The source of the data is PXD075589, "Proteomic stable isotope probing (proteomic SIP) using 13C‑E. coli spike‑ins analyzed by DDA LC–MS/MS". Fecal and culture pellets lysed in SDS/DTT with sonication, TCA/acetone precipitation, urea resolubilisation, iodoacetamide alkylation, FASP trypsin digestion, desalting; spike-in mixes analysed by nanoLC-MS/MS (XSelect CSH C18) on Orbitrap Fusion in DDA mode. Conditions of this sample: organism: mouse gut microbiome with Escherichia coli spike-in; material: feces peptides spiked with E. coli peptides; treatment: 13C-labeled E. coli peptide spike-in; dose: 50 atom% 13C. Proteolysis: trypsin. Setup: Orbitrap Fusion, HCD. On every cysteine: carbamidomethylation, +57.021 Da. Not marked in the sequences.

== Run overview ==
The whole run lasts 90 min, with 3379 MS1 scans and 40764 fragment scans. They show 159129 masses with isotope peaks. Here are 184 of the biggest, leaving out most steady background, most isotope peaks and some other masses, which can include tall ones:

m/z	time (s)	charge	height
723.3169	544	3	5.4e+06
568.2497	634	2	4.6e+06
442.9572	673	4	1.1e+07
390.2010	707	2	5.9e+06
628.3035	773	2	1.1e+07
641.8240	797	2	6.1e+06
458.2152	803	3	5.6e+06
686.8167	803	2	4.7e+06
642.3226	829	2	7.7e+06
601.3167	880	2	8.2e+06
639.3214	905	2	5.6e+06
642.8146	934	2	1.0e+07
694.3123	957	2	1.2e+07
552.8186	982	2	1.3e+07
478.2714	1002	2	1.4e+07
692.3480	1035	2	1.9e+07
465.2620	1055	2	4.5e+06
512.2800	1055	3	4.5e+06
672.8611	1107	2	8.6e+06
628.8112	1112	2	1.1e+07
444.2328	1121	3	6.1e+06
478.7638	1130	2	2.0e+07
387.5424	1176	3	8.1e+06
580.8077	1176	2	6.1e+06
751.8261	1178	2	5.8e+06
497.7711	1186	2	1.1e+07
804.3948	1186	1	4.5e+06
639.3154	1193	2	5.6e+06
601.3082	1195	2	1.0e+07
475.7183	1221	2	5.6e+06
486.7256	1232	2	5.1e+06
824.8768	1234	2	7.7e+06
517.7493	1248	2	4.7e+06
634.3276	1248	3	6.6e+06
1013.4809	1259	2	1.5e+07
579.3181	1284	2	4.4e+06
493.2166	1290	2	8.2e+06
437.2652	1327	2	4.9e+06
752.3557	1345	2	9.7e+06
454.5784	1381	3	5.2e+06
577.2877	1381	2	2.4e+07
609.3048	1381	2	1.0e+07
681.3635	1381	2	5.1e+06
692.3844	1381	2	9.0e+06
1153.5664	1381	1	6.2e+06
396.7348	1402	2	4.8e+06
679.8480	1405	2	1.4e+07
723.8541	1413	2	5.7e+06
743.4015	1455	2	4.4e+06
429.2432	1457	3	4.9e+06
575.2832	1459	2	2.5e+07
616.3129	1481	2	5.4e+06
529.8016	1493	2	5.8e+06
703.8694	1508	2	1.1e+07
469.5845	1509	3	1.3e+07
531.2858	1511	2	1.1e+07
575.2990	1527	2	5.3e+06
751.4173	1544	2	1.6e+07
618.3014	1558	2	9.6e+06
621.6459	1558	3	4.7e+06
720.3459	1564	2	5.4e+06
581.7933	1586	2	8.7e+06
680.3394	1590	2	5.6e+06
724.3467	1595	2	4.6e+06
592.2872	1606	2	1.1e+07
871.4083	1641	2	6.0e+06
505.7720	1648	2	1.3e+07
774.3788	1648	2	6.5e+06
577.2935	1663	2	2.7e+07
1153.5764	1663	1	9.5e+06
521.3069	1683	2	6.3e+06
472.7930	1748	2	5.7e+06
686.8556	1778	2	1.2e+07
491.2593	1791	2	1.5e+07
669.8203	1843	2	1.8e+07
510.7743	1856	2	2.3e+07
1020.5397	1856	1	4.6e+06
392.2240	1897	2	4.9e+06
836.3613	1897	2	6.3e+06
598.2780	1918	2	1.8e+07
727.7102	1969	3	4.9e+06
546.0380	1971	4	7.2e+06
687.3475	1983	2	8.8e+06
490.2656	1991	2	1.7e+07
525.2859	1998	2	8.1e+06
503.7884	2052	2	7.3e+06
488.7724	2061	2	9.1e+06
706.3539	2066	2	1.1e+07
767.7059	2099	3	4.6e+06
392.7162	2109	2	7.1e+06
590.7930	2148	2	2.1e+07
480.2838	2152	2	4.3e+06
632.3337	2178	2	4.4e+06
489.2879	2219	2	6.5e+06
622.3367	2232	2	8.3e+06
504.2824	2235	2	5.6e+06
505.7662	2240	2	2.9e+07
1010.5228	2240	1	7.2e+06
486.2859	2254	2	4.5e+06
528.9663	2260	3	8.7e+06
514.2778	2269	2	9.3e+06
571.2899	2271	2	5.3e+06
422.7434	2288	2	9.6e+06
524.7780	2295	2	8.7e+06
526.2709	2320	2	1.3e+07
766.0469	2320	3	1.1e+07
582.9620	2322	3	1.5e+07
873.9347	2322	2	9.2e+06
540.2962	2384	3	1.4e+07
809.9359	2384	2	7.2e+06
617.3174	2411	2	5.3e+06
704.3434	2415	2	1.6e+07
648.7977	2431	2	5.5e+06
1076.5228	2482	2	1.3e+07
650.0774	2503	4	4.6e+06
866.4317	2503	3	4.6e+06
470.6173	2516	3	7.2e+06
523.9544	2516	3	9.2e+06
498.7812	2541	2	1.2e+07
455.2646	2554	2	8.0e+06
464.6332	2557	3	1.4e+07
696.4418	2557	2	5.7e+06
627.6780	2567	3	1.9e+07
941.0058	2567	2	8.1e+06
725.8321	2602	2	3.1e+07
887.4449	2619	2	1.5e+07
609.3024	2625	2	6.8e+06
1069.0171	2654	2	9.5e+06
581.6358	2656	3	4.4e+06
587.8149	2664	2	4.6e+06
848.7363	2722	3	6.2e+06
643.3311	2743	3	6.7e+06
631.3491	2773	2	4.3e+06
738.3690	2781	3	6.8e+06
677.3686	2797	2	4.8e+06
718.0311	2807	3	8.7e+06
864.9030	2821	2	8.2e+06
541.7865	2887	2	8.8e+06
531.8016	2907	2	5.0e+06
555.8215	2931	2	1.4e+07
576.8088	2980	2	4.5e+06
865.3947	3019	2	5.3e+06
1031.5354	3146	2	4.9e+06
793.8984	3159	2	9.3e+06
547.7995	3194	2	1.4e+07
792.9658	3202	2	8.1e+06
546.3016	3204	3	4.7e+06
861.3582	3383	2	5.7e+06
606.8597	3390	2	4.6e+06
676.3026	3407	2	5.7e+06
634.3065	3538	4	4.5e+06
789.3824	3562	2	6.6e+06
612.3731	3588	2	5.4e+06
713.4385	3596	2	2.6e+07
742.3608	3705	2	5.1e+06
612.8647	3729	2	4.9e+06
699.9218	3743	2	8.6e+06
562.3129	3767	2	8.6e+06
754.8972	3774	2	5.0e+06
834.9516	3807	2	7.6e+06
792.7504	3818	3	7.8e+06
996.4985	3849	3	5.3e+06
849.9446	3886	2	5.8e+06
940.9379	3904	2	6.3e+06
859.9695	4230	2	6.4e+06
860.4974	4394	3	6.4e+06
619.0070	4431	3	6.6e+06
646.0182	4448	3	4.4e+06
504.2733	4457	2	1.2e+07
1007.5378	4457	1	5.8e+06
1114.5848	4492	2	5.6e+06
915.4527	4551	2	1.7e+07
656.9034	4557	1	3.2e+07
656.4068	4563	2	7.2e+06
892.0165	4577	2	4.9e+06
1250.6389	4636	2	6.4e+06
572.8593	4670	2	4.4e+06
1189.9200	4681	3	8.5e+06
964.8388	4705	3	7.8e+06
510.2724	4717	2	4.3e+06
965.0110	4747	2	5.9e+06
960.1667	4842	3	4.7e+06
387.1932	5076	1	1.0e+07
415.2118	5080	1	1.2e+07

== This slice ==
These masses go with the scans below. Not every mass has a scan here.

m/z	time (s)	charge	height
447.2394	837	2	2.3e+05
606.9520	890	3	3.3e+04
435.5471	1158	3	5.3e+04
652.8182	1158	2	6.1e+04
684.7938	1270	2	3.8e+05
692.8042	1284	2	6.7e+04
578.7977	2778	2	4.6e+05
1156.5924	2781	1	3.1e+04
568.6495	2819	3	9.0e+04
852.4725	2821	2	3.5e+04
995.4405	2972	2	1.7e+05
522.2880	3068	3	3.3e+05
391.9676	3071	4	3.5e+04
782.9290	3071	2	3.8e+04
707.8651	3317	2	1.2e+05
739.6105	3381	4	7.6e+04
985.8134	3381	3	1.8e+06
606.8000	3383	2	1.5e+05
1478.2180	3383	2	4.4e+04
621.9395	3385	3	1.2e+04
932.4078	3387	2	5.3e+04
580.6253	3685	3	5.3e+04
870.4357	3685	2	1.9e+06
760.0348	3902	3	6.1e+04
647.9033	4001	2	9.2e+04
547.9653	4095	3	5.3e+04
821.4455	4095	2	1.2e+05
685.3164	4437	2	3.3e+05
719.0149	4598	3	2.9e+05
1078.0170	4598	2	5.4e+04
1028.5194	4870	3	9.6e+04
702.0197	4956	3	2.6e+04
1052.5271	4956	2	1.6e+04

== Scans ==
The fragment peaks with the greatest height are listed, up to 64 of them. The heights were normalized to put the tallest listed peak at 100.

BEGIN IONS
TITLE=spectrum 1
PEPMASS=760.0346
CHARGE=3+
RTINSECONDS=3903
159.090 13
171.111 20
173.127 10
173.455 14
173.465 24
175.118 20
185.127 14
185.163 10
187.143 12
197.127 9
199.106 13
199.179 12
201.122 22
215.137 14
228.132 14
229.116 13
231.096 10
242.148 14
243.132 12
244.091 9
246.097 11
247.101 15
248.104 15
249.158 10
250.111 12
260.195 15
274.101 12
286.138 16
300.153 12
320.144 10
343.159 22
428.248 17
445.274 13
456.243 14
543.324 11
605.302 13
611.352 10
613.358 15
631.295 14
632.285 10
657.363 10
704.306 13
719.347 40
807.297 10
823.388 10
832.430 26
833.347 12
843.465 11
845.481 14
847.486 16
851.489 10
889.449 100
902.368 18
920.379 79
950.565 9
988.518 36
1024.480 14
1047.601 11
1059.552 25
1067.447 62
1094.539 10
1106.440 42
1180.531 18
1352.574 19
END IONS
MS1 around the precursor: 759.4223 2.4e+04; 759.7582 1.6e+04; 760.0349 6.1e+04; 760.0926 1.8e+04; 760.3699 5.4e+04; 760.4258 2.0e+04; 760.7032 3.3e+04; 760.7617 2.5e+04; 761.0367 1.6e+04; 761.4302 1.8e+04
Candidate: SGETEDSTIADIAVGLNCGQIK [confident]
Peak annotations: y2 260.195; y4 445.274; y5 605.302; y6 719.347; y7 832.430; y8 889.449; y9 988.518; y10 1059.552; b3 274.101; b8 807.297; b9 920.379; b11 1106.440; y4-NH3 428.248; b9-H2O 902.368; AVG internal 228.132; IAD internal 300.153

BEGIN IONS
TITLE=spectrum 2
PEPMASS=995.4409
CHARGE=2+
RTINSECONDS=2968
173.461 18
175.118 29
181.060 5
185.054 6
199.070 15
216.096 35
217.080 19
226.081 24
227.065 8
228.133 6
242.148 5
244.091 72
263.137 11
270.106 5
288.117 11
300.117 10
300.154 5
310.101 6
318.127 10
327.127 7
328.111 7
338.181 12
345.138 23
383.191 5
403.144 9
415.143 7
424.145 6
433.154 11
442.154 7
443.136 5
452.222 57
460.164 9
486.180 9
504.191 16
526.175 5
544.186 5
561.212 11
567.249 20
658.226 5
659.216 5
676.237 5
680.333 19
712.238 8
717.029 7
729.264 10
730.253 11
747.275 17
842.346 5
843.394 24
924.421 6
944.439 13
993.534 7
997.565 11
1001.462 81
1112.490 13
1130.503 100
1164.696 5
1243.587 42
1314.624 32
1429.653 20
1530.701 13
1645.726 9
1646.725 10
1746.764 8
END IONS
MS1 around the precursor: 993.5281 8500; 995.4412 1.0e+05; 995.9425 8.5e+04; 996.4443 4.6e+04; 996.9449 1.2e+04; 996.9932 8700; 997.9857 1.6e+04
Candidate: NETDTDAIEGTYLDNYR [confident]
Peak annotations: y1 175.118; y2 338.181; y3 452.222; y4 567.249; y5 680.333; y6 843.394; y7 944.439; y8 1001.462; y9 1130.503; y10 1243.587; y11 1314.624; y12 1429.653; y13 1530.701; y14 1645.726; y15 1746.764; b2 244.091; b3 345.138; b4 460.164; b5 561.212; b6 676.237; b7 747.275; y9-H2O 1112.490; b2-H2O 226.081; b2-NH3 227.065; b3-H2O 327.127; b3-NH3 328.111; b4-H2O 442.154; b4-NH3 443.136; b5-NH3 544.186; b6-H2O 658.226; b6-NH3 659.216; b7-H2O 729.264; b7-NH3 730.253; b8-H2O 842.346; a2 216.096; TD-H2O internal 199.070; TD internal 217.080; TDA-H2O internal 270.106; TDA internal 288.117; TDT-H2O internal 300.117; DAI internal 300.154; TDT internal 318.127; DTDA internal 403.144; TDTD internal 433.154; y14 iso1 1646.725

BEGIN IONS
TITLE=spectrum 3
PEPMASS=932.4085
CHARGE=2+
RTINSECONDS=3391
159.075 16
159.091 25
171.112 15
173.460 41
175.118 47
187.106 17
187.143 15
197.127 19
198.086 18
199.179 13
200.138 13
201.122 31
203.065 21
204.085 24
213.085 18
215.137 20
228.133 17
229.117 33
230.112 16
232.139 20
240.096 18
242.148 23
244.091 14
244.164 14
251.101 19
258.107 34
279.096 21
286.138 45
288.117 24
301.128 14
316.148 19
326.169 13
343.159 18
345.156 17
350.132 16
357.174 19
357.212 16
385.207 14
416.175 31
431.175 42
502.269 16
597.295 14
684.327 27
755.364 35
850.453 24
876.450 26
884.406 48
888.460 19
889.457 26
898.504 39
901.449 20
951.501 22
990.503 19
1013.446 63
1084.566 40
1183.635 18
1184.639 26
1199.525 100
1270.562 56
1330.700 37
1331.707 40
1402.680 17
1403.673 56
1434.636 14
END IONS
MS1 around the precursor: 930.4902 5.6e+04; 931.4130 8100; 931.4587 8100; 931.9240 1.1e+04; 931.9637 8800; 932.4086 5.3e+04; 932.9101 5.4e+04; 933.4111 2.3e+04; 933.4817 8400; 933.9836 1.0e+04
Candidate: SDIDYAWEEASTTYGR [confident]
Peak annotations: y1 175.118; y2 232.139; y5 597.295; y6 684.327; y7 755.364; y8 884.406; y9 1013.446; y10 1199.525; y11 1270.562; b2 203.065; b3 316.148; b4 431.175; EAS internal 288.117; DYA internal 350.132; imm(W) 159.091

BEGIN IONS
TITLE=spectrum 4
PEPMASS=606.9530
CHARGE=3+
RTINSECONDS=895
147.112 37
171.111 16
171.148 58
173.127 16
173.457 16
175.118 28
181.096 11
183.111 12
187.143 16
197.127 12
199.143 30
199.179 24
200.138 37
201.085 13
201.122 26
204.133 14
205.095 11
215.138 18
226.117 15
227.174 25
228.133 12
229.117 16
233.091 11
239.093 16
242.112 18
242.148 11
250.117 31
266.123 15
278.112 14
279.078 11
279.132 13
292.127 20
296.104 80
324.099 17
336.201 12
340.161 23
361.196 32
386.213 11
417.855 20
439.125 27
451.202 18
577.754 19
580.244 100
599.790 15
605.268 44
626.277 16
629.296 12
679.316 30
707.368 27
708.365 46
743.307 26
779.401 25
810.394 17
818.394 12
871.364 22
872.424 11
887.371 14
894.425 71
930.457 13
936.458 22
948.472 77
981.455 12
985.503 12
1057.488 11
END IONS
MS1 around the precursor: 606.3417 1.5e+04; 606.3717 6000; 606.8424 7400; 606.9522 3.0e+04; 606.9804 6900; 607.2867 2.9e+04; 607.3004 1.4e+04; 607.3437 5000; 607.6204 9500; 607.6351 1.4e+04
Candidate: unassigned

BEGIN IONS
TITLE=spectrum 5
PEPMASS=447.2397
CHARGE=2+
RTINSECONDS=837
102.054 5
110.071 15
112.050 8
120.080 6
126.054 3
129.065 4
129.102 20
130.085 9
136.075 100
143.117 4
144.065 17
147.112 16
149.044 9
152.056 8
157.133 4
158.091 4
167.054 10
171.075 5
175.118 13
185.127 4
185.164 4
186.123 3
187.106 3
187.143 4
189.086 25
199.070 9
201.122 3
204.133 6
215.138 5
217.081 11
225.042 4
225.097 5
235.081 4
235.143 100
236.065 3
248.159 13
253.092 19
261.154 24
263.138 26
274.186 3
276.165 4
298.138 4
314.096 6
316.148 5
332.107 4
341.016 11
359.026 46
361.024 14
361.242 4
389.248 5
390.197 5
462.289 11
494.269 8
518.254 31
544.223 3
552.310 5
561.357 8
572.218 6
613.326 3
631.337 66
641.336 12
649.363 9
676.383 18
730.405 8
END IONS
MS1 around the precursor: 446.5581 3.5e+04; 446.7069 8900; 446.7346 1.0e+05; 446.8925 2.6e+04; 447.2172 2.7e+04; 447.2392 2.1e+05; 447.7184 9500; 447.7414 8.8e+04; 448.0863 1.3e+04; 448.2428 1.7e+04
Candidate: YVLAGEGGK [confident]
Peak annotations: y1 147.112; y2 204.133; y3 261.154; y4 390.197; y6 518.254; y7 631.337; y8 730.405; b2 263.138; y1-H2O 129.102; y1-NH3 130.085; y2-H2O 186.123; y2-NH3 187.106; y7-H2O 613.326; a2 235.143; AG internal 129.065; LA-CO internal 157.133; LA internal 185.127; imm(E) 102.054; imm(Y) 136.075

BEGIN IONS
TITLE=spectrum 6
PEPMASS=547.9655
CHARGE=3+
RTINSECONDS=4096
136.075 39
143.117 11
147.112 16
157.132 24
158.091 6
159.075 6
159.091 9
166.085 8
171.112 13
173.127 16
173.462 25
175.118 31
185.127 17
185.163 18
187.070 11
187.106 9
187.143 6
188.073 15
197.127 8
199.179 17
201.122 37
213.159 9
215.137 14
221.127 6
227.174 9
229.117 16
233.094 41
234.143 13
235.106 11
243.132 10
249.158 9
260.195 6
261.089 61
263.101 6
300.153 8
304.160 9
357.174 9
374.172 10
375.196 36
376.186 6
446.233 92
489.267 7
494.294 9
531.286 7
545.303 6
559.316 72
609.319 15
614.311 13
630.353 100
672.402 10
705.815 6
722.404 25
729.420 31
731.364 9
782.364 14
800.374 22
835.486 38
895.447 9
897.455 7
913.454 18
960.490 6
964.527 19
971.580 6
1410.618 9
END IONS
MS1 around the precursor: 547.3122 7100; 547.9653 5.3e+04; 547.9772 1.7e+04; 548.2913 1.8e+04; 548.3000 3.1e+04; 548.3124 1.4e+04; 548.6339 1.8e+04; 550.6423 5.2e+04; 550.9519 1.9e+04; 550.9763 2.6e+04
Candidate: LDQTGVGELVAIAAER [confident]
Peak annotations: y1 175.118; y2 304.160; y3 375.196; y4 446.233; y5 559.316; y6 630.353; y7 729.420; b2 229.117; b3 357.174; b6 614.311; b8 800.374; b9 913.454; y1-NH3 158.091; b8-H2O 782.364; b9-H2O 895.447; a2 201.122; VA-CO internal 143.117; AI-CO internal 157.132; TG internal 159.075; VA internal 171.112; AI internal 185.127; LV-CO internal 185.163; GE internal 187.070; LV internal 213.159; EL-CO internal 215.137; EL internal 243.132; GEL internal 300.153

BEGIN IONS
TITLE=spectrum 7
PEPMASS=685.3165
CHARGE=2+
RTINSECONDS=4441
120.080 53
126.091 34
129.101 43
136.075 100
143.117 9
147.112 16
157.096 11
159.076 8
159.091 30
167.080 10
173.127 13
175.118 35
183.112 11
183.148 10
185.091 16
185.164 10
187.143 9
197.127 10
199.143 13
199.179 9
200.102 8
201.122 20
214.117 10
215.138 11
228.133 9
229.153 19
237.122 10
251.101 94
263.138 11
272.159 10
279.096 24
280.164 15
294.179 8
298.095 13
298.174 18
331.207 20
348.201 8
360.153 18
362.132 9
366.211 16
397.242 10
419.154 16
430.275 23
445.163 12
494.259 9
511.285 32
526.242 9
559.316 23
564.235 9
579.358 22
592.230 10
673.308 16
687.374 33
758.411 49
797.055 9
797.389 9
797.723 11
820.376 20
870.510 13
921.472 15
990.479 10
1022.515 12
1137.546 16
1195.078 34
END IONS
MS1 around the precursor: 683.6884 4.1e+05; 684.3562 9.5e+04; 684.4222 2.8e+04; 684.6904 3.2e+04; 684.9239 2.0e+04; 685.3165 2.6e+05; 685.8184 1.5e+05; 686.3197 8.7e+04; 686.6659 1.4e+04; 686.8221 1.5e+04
Candidate: DYTGLFFCHPL [confident]
Peak annotations: y2 229.153; y3 366.211; y4 526.242; y5 673.308; y6 820.376; y8 990.479; b2 279.096; y3-H2O 348.201; b3-H2O 362.132; b4-H2O 419.154; a2 251.101; TGL internal 272.159; FCH internal 445.163; FFCH internal 592.230; imm(F) 120.080; imm(Y) 136.075

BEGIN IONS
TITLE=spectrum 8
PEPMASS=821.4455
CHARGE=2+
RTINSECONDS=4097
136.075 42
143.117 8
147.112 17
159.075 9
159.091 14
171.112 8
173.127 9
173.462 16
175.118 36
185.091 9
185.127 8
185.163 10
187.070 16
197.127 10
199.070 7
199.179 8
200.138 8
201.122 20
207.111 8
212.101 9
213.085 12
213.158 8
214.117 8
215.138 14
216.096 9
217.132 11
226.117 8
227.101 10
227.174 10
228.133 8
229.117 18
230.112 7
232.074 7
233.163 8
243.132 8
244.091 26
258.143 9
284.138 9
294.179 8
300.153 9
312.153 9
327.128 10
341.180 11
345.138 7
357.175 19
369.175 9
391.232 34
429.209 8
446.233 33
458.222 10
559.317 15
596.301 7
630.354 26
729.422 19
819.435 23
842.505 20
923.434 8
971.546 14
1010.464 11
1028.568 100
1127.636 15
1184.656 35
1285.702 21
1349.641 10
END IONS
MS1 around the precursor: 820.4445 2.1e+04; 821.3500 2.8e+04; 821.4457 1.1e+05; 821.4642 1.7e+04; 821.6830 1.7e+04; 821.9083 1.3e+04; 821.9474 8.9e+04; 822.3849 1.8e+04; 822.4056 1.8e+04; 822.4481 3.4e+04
Same neutral mass as scan 6, at another charge and at about the same time. The peaks in common include scan 6's b2, b3, y1, y4, y5, y6 and y7.
Candidate: LDQTGVGELVAIAAER [confident]
Peak annotations: y1 175.118; y4 446.233; y5 559.317; y6 630.354; y7 729.422; y8 842.505; y9 971.546; y10 1028.568; y11 1127.636; y12 1184.656; y13 1285.702; b2 229.117; b3 357.175; b4 458.222; y4-NH3 429.209; b6-H2O 596.301; a2 201.122; VA-CO internal 143.117; TG internal 159.075; VA internal 171.112; AI internal 185.127; LV-CO internal 185.163; GE internal 187.070; QT-H2O internal 212.101; LV internal 213.158; GVG internal 214.117; EL-CO internal 215.138; DQ-CO internal 216.096; QT internal 230.112; EL internal 243.132; DQ internal 244.091; TGV internal 258.143; GEL internal 300.153; DQT-H2O internal 327.128; DQT internal 345.138

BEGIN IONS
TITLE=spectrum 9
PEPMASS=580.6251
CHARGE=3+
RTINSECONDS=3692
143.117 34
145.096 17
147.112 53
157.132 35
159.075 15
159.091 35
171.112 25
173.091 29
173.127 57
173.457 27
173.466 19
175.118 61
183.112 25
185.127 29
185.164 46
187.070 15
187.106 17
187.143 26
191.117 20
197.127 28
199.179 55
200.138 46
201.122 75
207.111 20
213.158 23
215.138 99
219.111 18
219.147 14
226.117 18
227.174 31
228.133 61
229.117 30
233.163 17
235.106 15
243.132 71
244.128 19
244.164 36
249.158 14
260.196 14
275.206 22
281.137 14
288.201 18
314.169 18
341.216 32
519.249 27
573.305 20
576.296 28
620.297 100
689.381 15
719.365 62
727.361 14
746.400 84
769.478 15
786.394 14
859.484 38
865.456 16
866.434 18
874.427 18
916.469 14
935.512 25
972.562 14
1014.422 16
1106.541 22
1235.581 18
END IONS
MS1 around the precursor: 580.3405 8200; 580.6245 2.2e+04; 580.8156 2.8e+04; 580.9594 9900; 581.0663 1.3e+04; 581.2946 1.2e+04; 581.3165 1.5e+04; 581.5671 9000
Candidate: VQLVGDDFFVTNTER [confident]
Peak annotations: y1 175.118; y4 519.249; y5 620.297; y6 719.365; y7 866.434; b2 228.133; b3 341.216; b7 727.361; b8 874.427; a2 200.138

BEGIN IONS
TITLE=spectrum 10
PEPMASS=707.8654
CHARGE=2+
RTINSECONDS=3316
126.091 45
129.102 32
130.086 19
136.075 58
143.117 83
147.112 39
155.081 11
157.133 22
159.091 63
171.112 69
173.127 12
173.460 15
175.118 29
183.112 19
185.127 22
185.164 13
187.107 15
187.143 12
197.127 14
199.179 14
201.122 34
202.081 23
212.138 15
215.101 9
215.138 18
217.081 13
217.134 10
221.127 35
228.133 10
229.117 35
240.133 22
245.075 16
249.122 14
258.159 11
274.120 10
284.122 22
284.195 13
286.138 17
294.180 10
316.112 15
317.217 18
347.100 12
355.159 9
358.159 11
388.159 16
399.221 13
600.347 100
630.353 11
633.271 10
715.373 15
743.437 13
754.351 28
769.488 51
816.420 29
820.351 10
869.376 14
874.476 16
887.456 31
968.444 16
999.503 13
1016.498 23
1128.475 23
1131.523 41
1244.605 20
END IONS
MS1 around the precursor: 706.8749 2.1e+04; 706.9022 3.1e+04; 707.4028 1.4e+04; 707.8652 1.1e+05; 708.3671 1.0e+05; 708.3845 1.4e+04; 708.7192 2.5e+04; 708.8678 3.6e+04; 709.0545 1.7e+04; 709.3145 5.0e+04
Candidate: AVLDEATDPWGIK [confident]
Peak annotations: y1 147.112; y3 317.217; y5 600.347; y6 715.373; y7 816.420; y8 887.456; y9 1016.498; y10 1131.523; y11 1244.605; b2 171.112; b3 284.195; b4 399.221; y1-H2O 129.102; y1-NH3 130.086; a2 143.117; DEA internal 316.112; LDE internal 358.159; imm(W) 159.091

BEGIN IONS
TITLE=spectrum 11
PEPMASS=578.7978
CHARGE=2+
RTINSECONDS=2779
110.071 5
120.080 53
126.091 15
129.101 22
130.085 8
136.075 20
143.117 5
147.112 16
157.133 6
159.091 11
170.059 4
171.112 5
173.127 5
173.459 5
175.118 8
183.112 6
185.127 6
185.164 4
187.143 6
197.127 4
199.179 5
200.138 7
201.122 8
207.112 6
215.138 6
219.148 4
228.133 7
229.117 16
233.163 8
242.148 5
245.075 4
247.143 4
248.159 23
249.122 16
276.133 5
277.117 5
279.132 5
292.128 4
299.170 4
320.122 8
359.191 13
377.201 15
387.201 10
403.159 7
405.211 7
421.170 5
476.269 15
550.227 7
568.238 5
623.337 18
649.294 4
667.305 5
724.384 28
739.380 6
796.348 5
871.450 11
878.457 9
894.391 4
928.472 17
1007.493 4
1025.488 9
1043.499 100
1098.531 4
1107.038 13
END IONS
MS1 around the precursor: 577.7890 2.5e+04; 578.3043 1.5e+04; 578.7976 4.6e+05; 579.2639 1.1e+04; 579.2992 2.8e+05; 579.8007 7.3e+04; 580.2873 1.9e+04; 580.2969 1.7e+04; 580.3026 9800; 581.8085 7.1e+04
Candidate: IN[Deamidated]GFTFVETK [confident]
Peak annotations: y1 147.112; y2 248.159; y3 377.201; y4 476.269; y5 623.337; y6 724.384; y7 871.450; y8 928.472; y9 1043.499; b2 229.117; y1-H2O 129.101; y1-NH3 130.085; y3-H2O 359.191; y9-H2O 1025.488; a2 201.122; FV-CO internal 219.148; FV internal 247.143; FT internal 249.122; N[Deamidated]GF internal 320.122; N[Deamidated]GFT internal 421.170; imm(F) 120.080

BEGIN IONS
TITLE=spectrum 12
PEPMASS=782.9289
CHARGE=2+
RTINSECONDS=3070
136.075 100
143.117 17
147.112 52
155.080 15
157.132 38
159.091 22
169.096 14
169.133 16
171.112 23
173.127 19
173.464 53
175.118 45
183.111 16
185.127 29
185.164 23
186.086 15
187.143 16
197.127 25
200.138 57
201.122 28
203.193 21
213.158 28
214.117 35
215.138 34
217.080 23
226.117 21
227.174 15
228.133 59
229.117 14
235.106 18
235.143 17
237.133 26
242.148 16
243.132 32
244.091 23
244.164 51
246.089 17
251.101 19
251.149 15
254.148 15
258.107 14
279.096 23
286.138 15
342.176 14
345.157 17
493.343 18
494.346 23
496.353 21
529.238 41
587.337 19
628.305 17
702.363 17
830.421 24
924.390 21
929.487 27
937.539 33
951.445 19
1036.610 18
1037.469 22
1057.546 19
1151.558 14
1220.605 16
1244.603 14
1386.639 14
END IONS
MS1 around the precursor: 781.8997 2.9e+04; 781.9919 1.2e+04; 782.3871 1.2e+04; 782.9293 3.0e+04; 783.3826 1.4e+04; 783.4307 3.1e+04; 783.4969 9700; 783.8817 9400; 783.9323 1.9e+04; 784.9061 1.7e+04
Candidate: DYIHVVDLAVGHVK [probable]
Peak annotations: y1 147.112; y9 937.539; y10 1036.610; y11++ 587.337; b2 279.096; b4 529.238; b5 628.305; a2 251.101; AVG internal 228.133; imm(Y) 136.075

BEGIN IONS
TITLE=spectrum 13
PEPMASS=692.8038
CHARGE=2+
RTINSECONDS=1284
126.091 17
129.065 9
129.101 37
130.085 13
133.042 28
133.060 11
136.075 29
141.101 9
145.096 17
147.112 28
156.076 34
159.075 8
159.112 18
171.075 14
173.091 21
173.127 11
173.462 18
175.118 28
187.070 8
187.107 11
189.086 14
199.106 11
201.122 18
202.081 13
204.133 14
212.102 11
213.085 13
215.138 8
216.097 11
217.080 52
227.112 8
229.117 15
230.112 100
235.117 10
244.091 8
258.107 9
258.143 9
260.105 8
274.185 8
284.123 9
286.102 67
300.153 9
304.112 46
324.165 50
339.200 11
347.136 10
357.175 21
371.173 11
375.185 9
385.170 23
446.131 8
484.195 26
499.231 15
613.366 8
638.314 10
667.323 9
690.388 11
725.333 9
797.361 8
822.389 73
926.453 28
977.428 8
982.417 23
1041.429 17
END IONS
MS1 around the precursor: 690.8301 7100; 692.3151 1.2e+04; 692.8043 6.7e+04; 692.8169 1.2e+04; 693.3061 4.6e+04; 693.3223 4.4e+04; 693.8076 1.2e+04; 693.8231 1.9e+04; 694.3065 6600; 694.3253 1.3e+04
Candidate: TDSVCPLQCPAH [confident]
Peak annotations: y1 156.076; y2 227.112; y3 324.165; y4 484.195; y6 725.333; y7 822.389; y8 982.417; b2 217.080; b3 304.112; b3-H2O 286.102; b4-H2O 385.170; a2 189.086; PLQ internal 339.200; SVC internal 347.136; CPL internal 371.173; CPLQ internal 499.231; PLQCPA internal 667.323; imm(C(cam)) 133.042

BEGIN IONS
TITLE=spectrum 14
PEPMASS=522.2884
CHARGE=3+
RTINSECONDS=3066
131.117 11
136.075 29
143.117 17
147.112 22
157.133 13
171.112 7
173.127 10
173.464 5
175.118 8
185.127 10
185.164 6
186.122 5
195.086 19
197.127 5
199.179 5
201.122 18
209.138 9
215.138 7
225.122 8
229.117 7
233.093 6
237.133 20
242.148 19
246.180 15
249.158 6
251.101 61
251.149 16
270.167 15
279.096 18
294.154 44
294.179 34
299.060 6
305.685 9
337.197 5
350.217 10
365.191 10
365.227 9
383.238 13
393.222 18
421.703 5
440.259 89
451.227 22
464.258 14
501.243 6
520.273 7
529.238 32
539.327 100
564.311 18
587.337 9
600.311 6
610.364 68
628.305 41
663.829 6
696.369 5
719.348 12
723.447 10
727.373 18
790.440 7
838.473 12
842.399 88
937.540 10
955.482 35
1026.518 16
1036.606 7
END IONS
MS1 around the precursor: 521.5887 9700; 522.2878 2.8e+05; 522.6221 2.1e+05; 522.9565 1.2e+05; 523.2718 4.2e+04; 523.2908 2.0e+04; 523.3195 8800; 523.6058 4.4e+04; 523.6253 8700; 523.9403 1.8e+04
The same neutral mass as scan 12, at another charge and at about the same time. Shared peaks include that scan's b2, b4, b5, y1, y9, y10 and y11++.
Candidate: DYIHVVDLAVGHVK [confident]
Peak annotations: y1 147.112; y2 246.180; y3 383.238; y4 440.259; y5 539.327; y5++ 270.167; y6 610.364; y6++ 305.685; y7 723.447; y8 838.473; y9 937.540; y10 1036.606; y11++ 587.337; b2 279.096; b4 529.238; b5 628.305; b6 727.373; b7 842.399; b7++ 421.703; b8 955.482; b9 1026.518; y3-H2O 365.227; a2 251.101; a4 501.243; a5 600.311; AV-CO internal 143.117; LA-CO internal 157.133; AV internal 171.112; LA internal 185.127; GH internal 195.086; DL-CO internal 201.122; HV-CO internal 209.138; DL internal 229.117; HV internal 237.133; IH internal 251.149; VGH internal 294.154; IHV internal 350.217; AVGH internal 365.191; VGHV internal 393.222; HVVD internal 451.227; imm(Y) 136.075

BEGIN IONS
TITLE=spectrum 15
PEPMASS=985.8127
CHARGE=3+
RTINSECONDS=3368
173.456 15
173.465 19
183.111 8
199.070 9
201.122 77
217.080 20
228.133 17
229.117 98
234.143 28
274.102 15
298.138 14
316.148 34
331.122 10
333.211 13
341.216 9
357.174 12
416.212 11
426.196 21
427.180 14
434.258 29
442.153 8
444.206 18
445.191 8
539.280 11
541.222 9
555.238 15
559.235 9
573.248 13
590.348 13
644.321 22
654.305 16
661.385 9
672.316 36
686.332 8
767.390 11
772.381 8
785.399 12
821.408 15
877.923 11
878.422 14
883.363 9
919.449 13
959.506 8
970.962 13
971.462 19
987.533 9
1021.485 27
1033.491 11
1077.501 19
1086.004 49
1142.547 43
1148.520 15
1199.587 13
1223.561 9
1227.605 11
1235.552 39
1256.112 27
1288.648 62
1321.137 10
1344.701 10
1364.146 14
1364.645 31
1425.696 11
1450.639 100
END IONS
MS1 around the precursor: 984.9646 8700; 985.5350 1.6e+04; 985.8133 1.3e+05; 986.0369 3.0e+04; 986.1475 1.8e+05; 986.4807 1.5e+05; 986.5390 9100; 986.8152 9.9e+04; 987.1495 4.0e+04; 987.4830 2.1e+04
Candidate: VESEGGLIETWNSQHPELQCAGVTVSK [confident]
Peak annotations: y2 234.143; y3 333.211; y4 434.258; y6 590.348; y7 661.385; y8 821.408; y12 1288.648; y13 1425.696; y16++ 877.923; y17++ 970.962; y18++ 1021.485; y19++ 1086.004; y20++ 1142.547; y22++ 1227.605; y23++ 1256.112; y25++ 1364.146; b2 229.117; b3 316.148; b4 445.191; b6 559.235; b7 672.316; b8 785.399; y19-NH3++ 1077.501; b3-H2O 298.138; b4-H2O 427.180; b6-H2O 541.222; b7-H2O 654.305; b8-H2O 767.390; a2 201.122; a7 644.321; ES-H2O internal 199.070; ES internal 217.080; GGL internal 228.133; SEG internal 274.102; SEGG internal 331.122; GGLI internal 341.216; EGGL internal 357.174; y16++ iso1 878.422; y17++ iso1 971.462; y25++ iso1 1364.645

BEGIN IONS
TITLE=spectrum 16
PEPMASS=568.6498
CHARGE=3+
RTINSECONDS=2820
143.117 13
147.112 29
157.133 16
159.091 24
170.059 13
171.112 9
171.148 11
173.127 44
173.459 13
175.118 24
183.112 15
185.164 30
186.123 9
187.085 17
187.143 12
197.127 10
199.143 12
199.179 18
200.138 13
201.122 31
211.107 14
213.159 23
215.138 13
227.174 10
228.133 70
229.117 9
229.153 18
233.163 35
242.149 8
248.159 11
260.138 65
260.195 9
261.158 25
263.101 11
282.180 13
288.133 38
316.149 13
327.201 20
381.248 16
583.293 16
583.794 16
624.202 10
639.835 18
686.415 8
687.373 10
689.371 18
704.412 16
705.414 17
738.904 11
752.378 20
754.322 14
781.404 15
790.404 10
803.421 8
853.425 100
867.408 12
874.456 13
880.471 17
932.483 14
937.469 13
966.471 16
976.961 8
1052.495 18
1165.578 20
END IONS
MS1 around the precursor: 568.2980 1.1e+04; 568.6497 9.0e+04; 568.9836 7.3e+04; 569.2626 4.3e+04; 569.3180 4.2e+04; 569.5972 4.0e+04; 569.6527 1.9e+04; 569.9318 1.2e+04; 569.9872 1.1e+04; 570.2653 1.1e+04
Candidate: LNVVILDFDDEKKR [confident]
Peak annotations: y1 175.118; y6 790.404; y7 937.469; y8 1052.495; y9 1165.578; y9++ 583.293; y10++ 639.835; y11++ 689.371; y12++ 738.904; b2 228.133; b3 327.201; b2-NH3 211.107; a2 200.138; y9++ iso1 583.794

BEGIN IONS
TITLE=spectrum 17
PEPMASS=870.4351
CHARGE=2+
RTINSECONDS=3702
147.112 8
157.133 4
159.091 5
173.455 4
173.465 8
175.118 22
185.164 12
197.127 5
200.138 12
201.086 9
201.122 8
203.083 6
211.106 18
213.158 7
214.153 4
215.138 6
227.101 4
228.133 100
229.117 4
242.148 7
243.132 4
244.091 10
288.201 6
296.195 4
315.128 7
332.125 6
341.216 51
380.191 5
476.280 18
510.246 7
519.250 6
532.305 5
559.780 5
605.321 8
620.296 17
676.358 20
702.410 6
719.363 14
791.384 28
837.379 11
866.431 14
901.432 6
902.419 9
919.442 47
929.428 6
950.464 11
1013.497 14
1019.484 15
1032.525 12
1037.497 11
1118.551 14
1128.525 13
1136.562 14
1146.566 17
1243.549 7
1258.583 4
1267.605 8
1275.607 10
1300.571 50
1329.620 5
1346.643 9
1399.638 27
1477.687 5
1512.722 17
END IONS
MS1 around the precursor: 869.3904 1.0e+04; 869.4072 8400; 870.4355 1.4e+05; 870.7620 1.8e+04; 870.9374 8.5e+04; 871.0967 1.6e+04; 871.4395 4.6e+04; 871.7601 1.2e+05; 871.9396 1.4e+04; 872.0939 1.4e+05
Same neutral mass as scan 9, at another charge and at about the same time. The peaks in common include scan 9's b2, b3, y1, y4, y5, y6 and y7.
Candidate: VQLVGDDFFVTNTER [confident]
Peak annotations: y1 175.118; y4 519.250; y5 620.296; y6 719.363; y7 866.431; y8 1013.497; y9 1128.525; y10 1243.549; y11 1300.571; y12 1399.638; y13 1512.722; b2 228.133; b3 341.216; b2-NH3 211.106; a2 200.138; LV-CO internal 185.164; VT internal 201.122; LV internal 213.158; QL-CO internal 214.153; QL internal 242.148

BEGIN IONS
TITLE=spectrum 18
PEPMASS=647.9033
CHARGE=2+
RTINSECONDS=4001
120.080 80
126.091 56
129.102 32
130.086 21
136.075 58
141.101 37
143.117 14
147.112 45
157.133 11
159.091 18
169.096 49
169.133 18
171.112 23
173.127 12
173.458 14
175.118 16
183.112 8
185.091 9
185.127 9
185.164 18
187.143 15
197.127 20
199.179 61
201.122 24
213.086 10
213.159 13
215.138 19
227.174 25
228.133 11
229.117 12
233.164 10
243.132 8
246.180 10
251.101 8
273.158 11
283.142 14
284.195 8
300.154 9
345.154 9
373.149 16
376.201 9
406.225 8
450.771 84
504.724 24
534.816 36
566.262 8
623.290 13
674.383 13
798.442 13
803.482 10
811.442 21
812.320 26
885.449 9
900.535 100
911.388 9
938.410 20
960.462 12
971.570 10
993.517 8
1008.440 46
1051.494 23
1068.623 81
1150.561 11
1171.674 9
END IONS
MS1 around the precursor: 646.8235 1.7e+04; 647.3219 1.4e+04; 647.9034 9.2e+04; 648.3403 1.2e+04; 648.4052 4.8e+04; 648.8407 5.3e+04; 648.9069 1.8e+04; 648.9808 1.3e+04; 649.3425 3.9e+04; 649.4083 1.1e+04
Candidate: IIPAPSIETLLK [probable]
Peak annotations: y1 147.112; y7 803.482; y8 900.535; y8++ 450.771; y9 971.570; y10 1068.623; y10++ 534.816; b2 227.174; y1-H2O 129.102; y1-NH3 130.086; a2 199.179

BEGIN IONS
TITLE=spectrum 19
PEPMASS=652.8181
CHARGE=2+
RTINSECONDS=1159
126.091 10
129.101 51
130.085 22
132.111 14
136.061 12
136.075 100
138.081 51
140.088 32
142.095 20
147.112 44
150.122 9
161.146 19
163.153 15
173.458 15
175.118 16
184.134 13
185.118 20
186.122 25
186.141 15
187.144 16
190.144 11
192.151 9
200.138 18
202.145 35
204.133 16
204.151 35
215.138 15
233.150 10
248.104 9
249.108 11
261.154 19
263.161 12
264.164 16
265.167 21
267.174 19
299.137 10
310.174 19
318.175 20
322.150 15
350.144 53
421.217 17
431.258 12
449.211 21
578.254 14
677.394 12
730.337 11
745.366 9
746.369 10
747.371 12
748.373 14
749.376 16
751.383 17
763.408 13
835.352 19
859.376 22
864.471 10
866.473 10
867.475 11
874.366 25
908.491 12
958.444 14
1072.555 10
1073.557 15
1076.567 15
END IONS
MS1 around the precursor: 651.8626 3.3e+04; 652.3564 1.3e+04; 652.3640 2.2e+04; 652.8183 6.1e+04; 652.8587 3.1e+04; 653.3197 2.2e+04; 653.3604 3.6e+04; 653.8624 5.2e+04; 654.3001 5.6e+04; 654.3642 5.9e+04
Candidate: GRIEGMDDLGGGK [probable]
Peak annotations: y1 147.112; y2 204.133; y3 261.154; y4 318.175; y5 431.258; b8 874.366; y1-H2O 129.101; y1-NH3 130.085; y2-H2O 186.122

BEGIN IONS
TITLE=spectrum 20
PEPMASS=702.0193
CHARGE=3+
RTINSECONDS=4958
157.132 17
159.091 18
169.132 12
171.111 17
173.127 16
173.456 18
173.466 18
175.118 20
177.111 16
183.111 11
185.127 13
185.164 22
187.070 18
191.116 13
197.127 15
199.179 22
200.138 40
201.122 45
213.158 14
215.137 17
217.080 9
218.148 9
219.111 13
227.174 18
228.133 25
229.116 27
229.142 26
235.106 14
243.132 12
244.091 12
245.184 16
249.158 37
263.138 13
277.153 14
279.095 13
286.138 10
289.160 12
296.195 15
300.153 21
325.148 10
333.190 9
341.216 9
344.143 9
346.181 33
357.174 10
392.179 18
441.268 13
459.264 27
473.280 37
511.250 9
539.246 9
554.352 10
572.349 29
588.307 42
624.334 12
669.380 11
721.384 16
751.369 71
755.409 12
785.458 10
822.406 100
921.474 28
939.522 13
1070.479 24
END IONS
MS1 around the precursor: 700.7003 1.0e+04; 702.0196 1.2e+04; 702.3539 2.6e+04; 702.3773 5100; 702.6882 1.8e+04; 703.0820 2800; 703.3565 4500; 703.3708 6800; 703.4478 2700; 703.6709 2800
Candidate: LYDFITMGELVAYDALNR [confident]
Peak annotations: y1 175.118; y2 289.160; y4 473.280; y5 588.307; y6 751.369; y7 822.406; y8 921.474; b2 277.153; b3 392.179; b4 539.246; b9 1070.479; a2 249.158; a4 511.250; GEL internal 300.153

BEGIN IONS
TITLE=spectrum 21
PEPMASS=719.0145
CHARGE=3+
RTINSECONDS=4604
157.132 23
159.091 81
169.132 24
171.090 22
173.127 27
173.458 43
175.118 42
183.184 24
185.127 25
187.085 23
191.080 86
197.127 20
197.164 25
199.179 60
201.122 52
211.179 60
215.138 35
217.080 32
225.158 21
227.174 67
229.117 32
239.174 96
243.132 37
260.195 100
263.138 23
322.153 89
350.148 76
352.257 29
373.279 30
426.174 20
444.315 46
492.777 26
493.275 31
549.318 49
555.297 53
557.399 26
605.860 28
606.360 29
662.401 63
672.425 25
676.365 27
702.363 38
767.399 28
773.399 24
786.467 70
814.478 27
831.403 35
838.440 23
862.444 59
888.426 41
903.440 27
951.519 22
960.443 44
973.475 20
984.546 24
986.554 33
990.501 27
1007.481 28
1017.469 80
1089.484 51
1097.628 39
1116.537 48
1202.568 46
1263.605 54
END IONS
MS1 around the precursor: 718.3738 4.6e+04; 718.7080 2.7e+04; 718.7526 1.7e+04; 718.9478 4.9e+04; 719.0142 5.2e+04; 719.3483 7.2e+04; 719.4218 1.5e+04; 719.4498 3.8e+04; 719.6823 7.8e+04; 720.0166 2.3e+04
Candidate: YWASLGDVFVEDAFGSVHR [confident]
Peak annotations: y1 175.118; y5 555.297; y6 702.363; y7 773.399; y8 888.426; y9 1017.469; y10 1116.537; y11 1263.605; y17++ 903.440; b2 350.148; a2 322.153; imm(W) 159.091

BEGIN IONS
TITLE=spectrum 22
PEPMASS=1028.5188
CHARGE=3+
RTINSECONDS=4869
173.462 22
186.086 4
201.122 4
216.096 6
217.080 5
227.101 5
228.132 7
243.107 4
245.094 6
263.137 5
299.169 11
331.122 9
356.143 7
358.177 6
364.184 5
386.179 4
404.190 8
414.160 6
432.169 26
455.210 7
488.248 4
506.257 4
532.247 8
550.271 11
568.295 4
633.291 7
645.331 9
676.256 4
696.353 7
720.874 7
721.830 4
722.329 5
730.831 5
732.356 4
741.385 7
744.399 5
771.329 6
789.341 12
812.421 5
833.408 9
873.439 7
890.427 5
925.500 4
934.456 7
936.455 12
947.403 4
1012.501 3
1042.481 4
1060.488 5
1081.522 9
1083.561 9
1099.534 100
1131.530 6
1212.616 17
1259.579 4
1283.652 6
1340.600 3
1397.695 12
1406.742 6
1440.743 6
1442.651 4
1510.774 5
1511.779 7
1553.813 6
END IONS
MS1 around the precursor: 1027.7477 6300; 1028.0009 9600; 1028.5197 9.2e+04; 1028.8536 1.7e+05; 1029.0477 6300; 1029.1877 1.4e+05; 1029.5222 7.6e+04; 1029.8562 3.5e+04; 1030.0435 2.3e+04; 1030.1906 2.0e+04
Candidate: TNDTPM[Oxidation]IGTLAGANSLLNALPEEVIQHTF [probable] / TNDTP[Oxidation]MIGTLAGANSLLNALPEEVIQHTF [unlikely]
These differ only in where the modification sits.
Peak annotations under the best match: y3 404.190; y4 532.247; y5 645.331; y6 744.399; y7 873.439; y9 1099.534; y9++ 550.271; y10 1212.616; y11 1283.652; y12 1397.695; y13 1510.774; b2 216.096; b3 331.122; b4 432.169; b6 676.256; b7 789.341; b9 947.403; b10 1060.488; b11 1131.530; b13 1259.579; y3-H2O 386.179; y9-H2O 1081.522; b4-H2O 414.160; b7-H2O 771.329; b10-H2O 1042.481; b15-H2O 1442.651; AN internal 186.086; SL internal 201.122; DT internal 217.080; PE internal 227.101; LN internal 228.132; GAN internal 243.107; PM[Oxidation] internal 245.094; LNA internal 299.169; PEE internal 356.143; PM[Oxidation]I internal 358.177; PEEV internal 455.210; PEEVI internal 568.295; PEEVIQ internal 696.353; y13 iso1 1511.779

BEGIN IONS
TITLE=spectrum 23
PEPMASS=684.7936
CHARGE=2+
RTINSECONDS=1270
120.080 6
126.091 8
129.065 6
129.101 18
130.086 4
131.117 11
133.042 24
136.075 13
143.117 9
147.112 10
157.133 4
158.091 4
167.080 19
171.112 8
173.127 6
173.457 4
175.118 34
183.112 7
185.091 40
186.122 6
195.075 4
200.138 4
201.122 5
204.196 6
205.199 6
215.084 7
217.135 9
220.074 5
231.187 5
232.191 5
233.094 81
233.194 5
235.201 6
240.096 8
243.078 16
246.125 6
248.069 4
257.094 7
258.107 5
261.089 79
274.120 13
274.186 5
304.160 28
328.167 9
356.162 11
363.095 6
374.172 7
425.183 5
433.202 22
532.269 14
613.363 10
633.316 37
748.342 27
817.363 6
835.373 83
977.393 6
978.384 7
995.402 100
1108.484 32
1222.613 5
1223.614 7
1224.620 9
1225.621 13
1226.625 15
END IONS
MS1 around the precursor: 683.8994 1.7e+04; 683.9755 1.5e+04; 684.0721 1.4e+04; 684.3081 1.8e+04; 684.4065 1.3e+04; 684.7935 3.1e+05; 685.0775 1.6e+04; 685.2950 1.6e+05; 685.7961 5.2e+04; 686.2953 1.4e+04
Candidate: EMICSDTVEER [confident]
Peak annotations: y1 175.118; y2 304.160; y3 433.202; y4 532.269; y5 633.316; y6 748.342; y7 835.373; y8 995.402; y9 1108.484; b2 261.089; b3 374.172; y1-NH3 158.091; y7-H2O 817.363; y8-H2O 977.393; y8-NH3 978.384; b2-H2O 243.078; b3-H2O 356.162; a2 233.094; TV-CO internal 173.127; TV-H2O internal 183.112; TV internal 201.122; CS-CO internal 220.074; IC-CO internal 246.125; CS internal 248.069; IC internal 274.120; CSD internal 363.095; imm(C(cam)) 133.042

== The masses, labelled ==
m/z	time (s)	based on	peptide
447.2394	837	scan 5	YVLAGEGGK
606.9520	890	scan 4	unknown
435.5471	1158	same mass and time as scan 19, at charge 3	GRIEGMDDLGGGK
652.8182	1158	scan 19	GRIEGMDDLGGGK
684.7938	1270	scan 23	EMICSDTVEER
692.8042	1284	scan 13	TDSVCPLQCPAH
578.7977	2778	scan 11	IN[Deamidated]GFTFVETK
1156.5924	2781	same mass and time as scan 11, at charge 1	IN[Deamidated]GFTFVETK
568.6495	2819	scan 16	LNVVILDFDDEKKR
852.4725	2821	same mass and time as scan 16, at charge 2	LNVVILDFDDEKKR
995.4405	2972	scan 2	NETDTDAIEGTYLDNYR
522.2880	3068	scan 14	DYIHVVDLAVGHVK
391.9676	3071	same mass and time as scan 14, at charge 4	DYIHVVDLAVGHVK
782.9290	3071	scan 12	DYIHVVDLAVGHVK
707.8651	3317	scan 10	AVLDEATDPWGIK
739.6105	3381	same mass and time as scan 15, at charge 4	VESEGGLIETWNSQHPELQCAGVTVSK
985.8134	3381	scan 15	VESEGGLIETWNSQHPELQCAGVTVSK
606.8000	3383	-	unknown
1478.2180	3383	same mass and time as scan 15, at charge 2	VESEGGLIETWNSQHPELQCAGVTVSK
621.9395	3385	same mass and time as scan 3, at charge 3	SDIDYAWEEASTTYGR
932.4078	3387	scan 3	SDIDYAWEEASTTYGR
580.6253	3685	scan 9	VQLVGDDFFVTNTER
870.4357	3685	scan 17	VQLVGDDFFVTNTER
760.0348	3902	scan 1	SGETEDSTIADIAVGLNCGQIK
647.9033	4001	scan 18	IIPAPSIETLLK
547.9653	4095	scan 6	LDQTGVGELVAIAAER
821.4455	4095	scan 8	LDQTGVGELVAIAAER
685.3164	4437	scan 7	DYTGLFFCHPL
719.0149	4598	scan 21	YWASLGDVFVEDAFGSVHR
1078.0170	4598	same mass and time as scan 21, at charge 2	YWASLGDVFVEDAFGSVHR
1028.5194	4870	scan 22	TNDTPM[Oxidation]IGTLAGANSLLNALPEEVIQHTF (site uncertain)
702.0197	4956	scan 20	LYDFITMGELVAYDALNR
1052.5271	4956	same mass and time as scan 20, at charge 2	LYDFITMGELVAYDALNR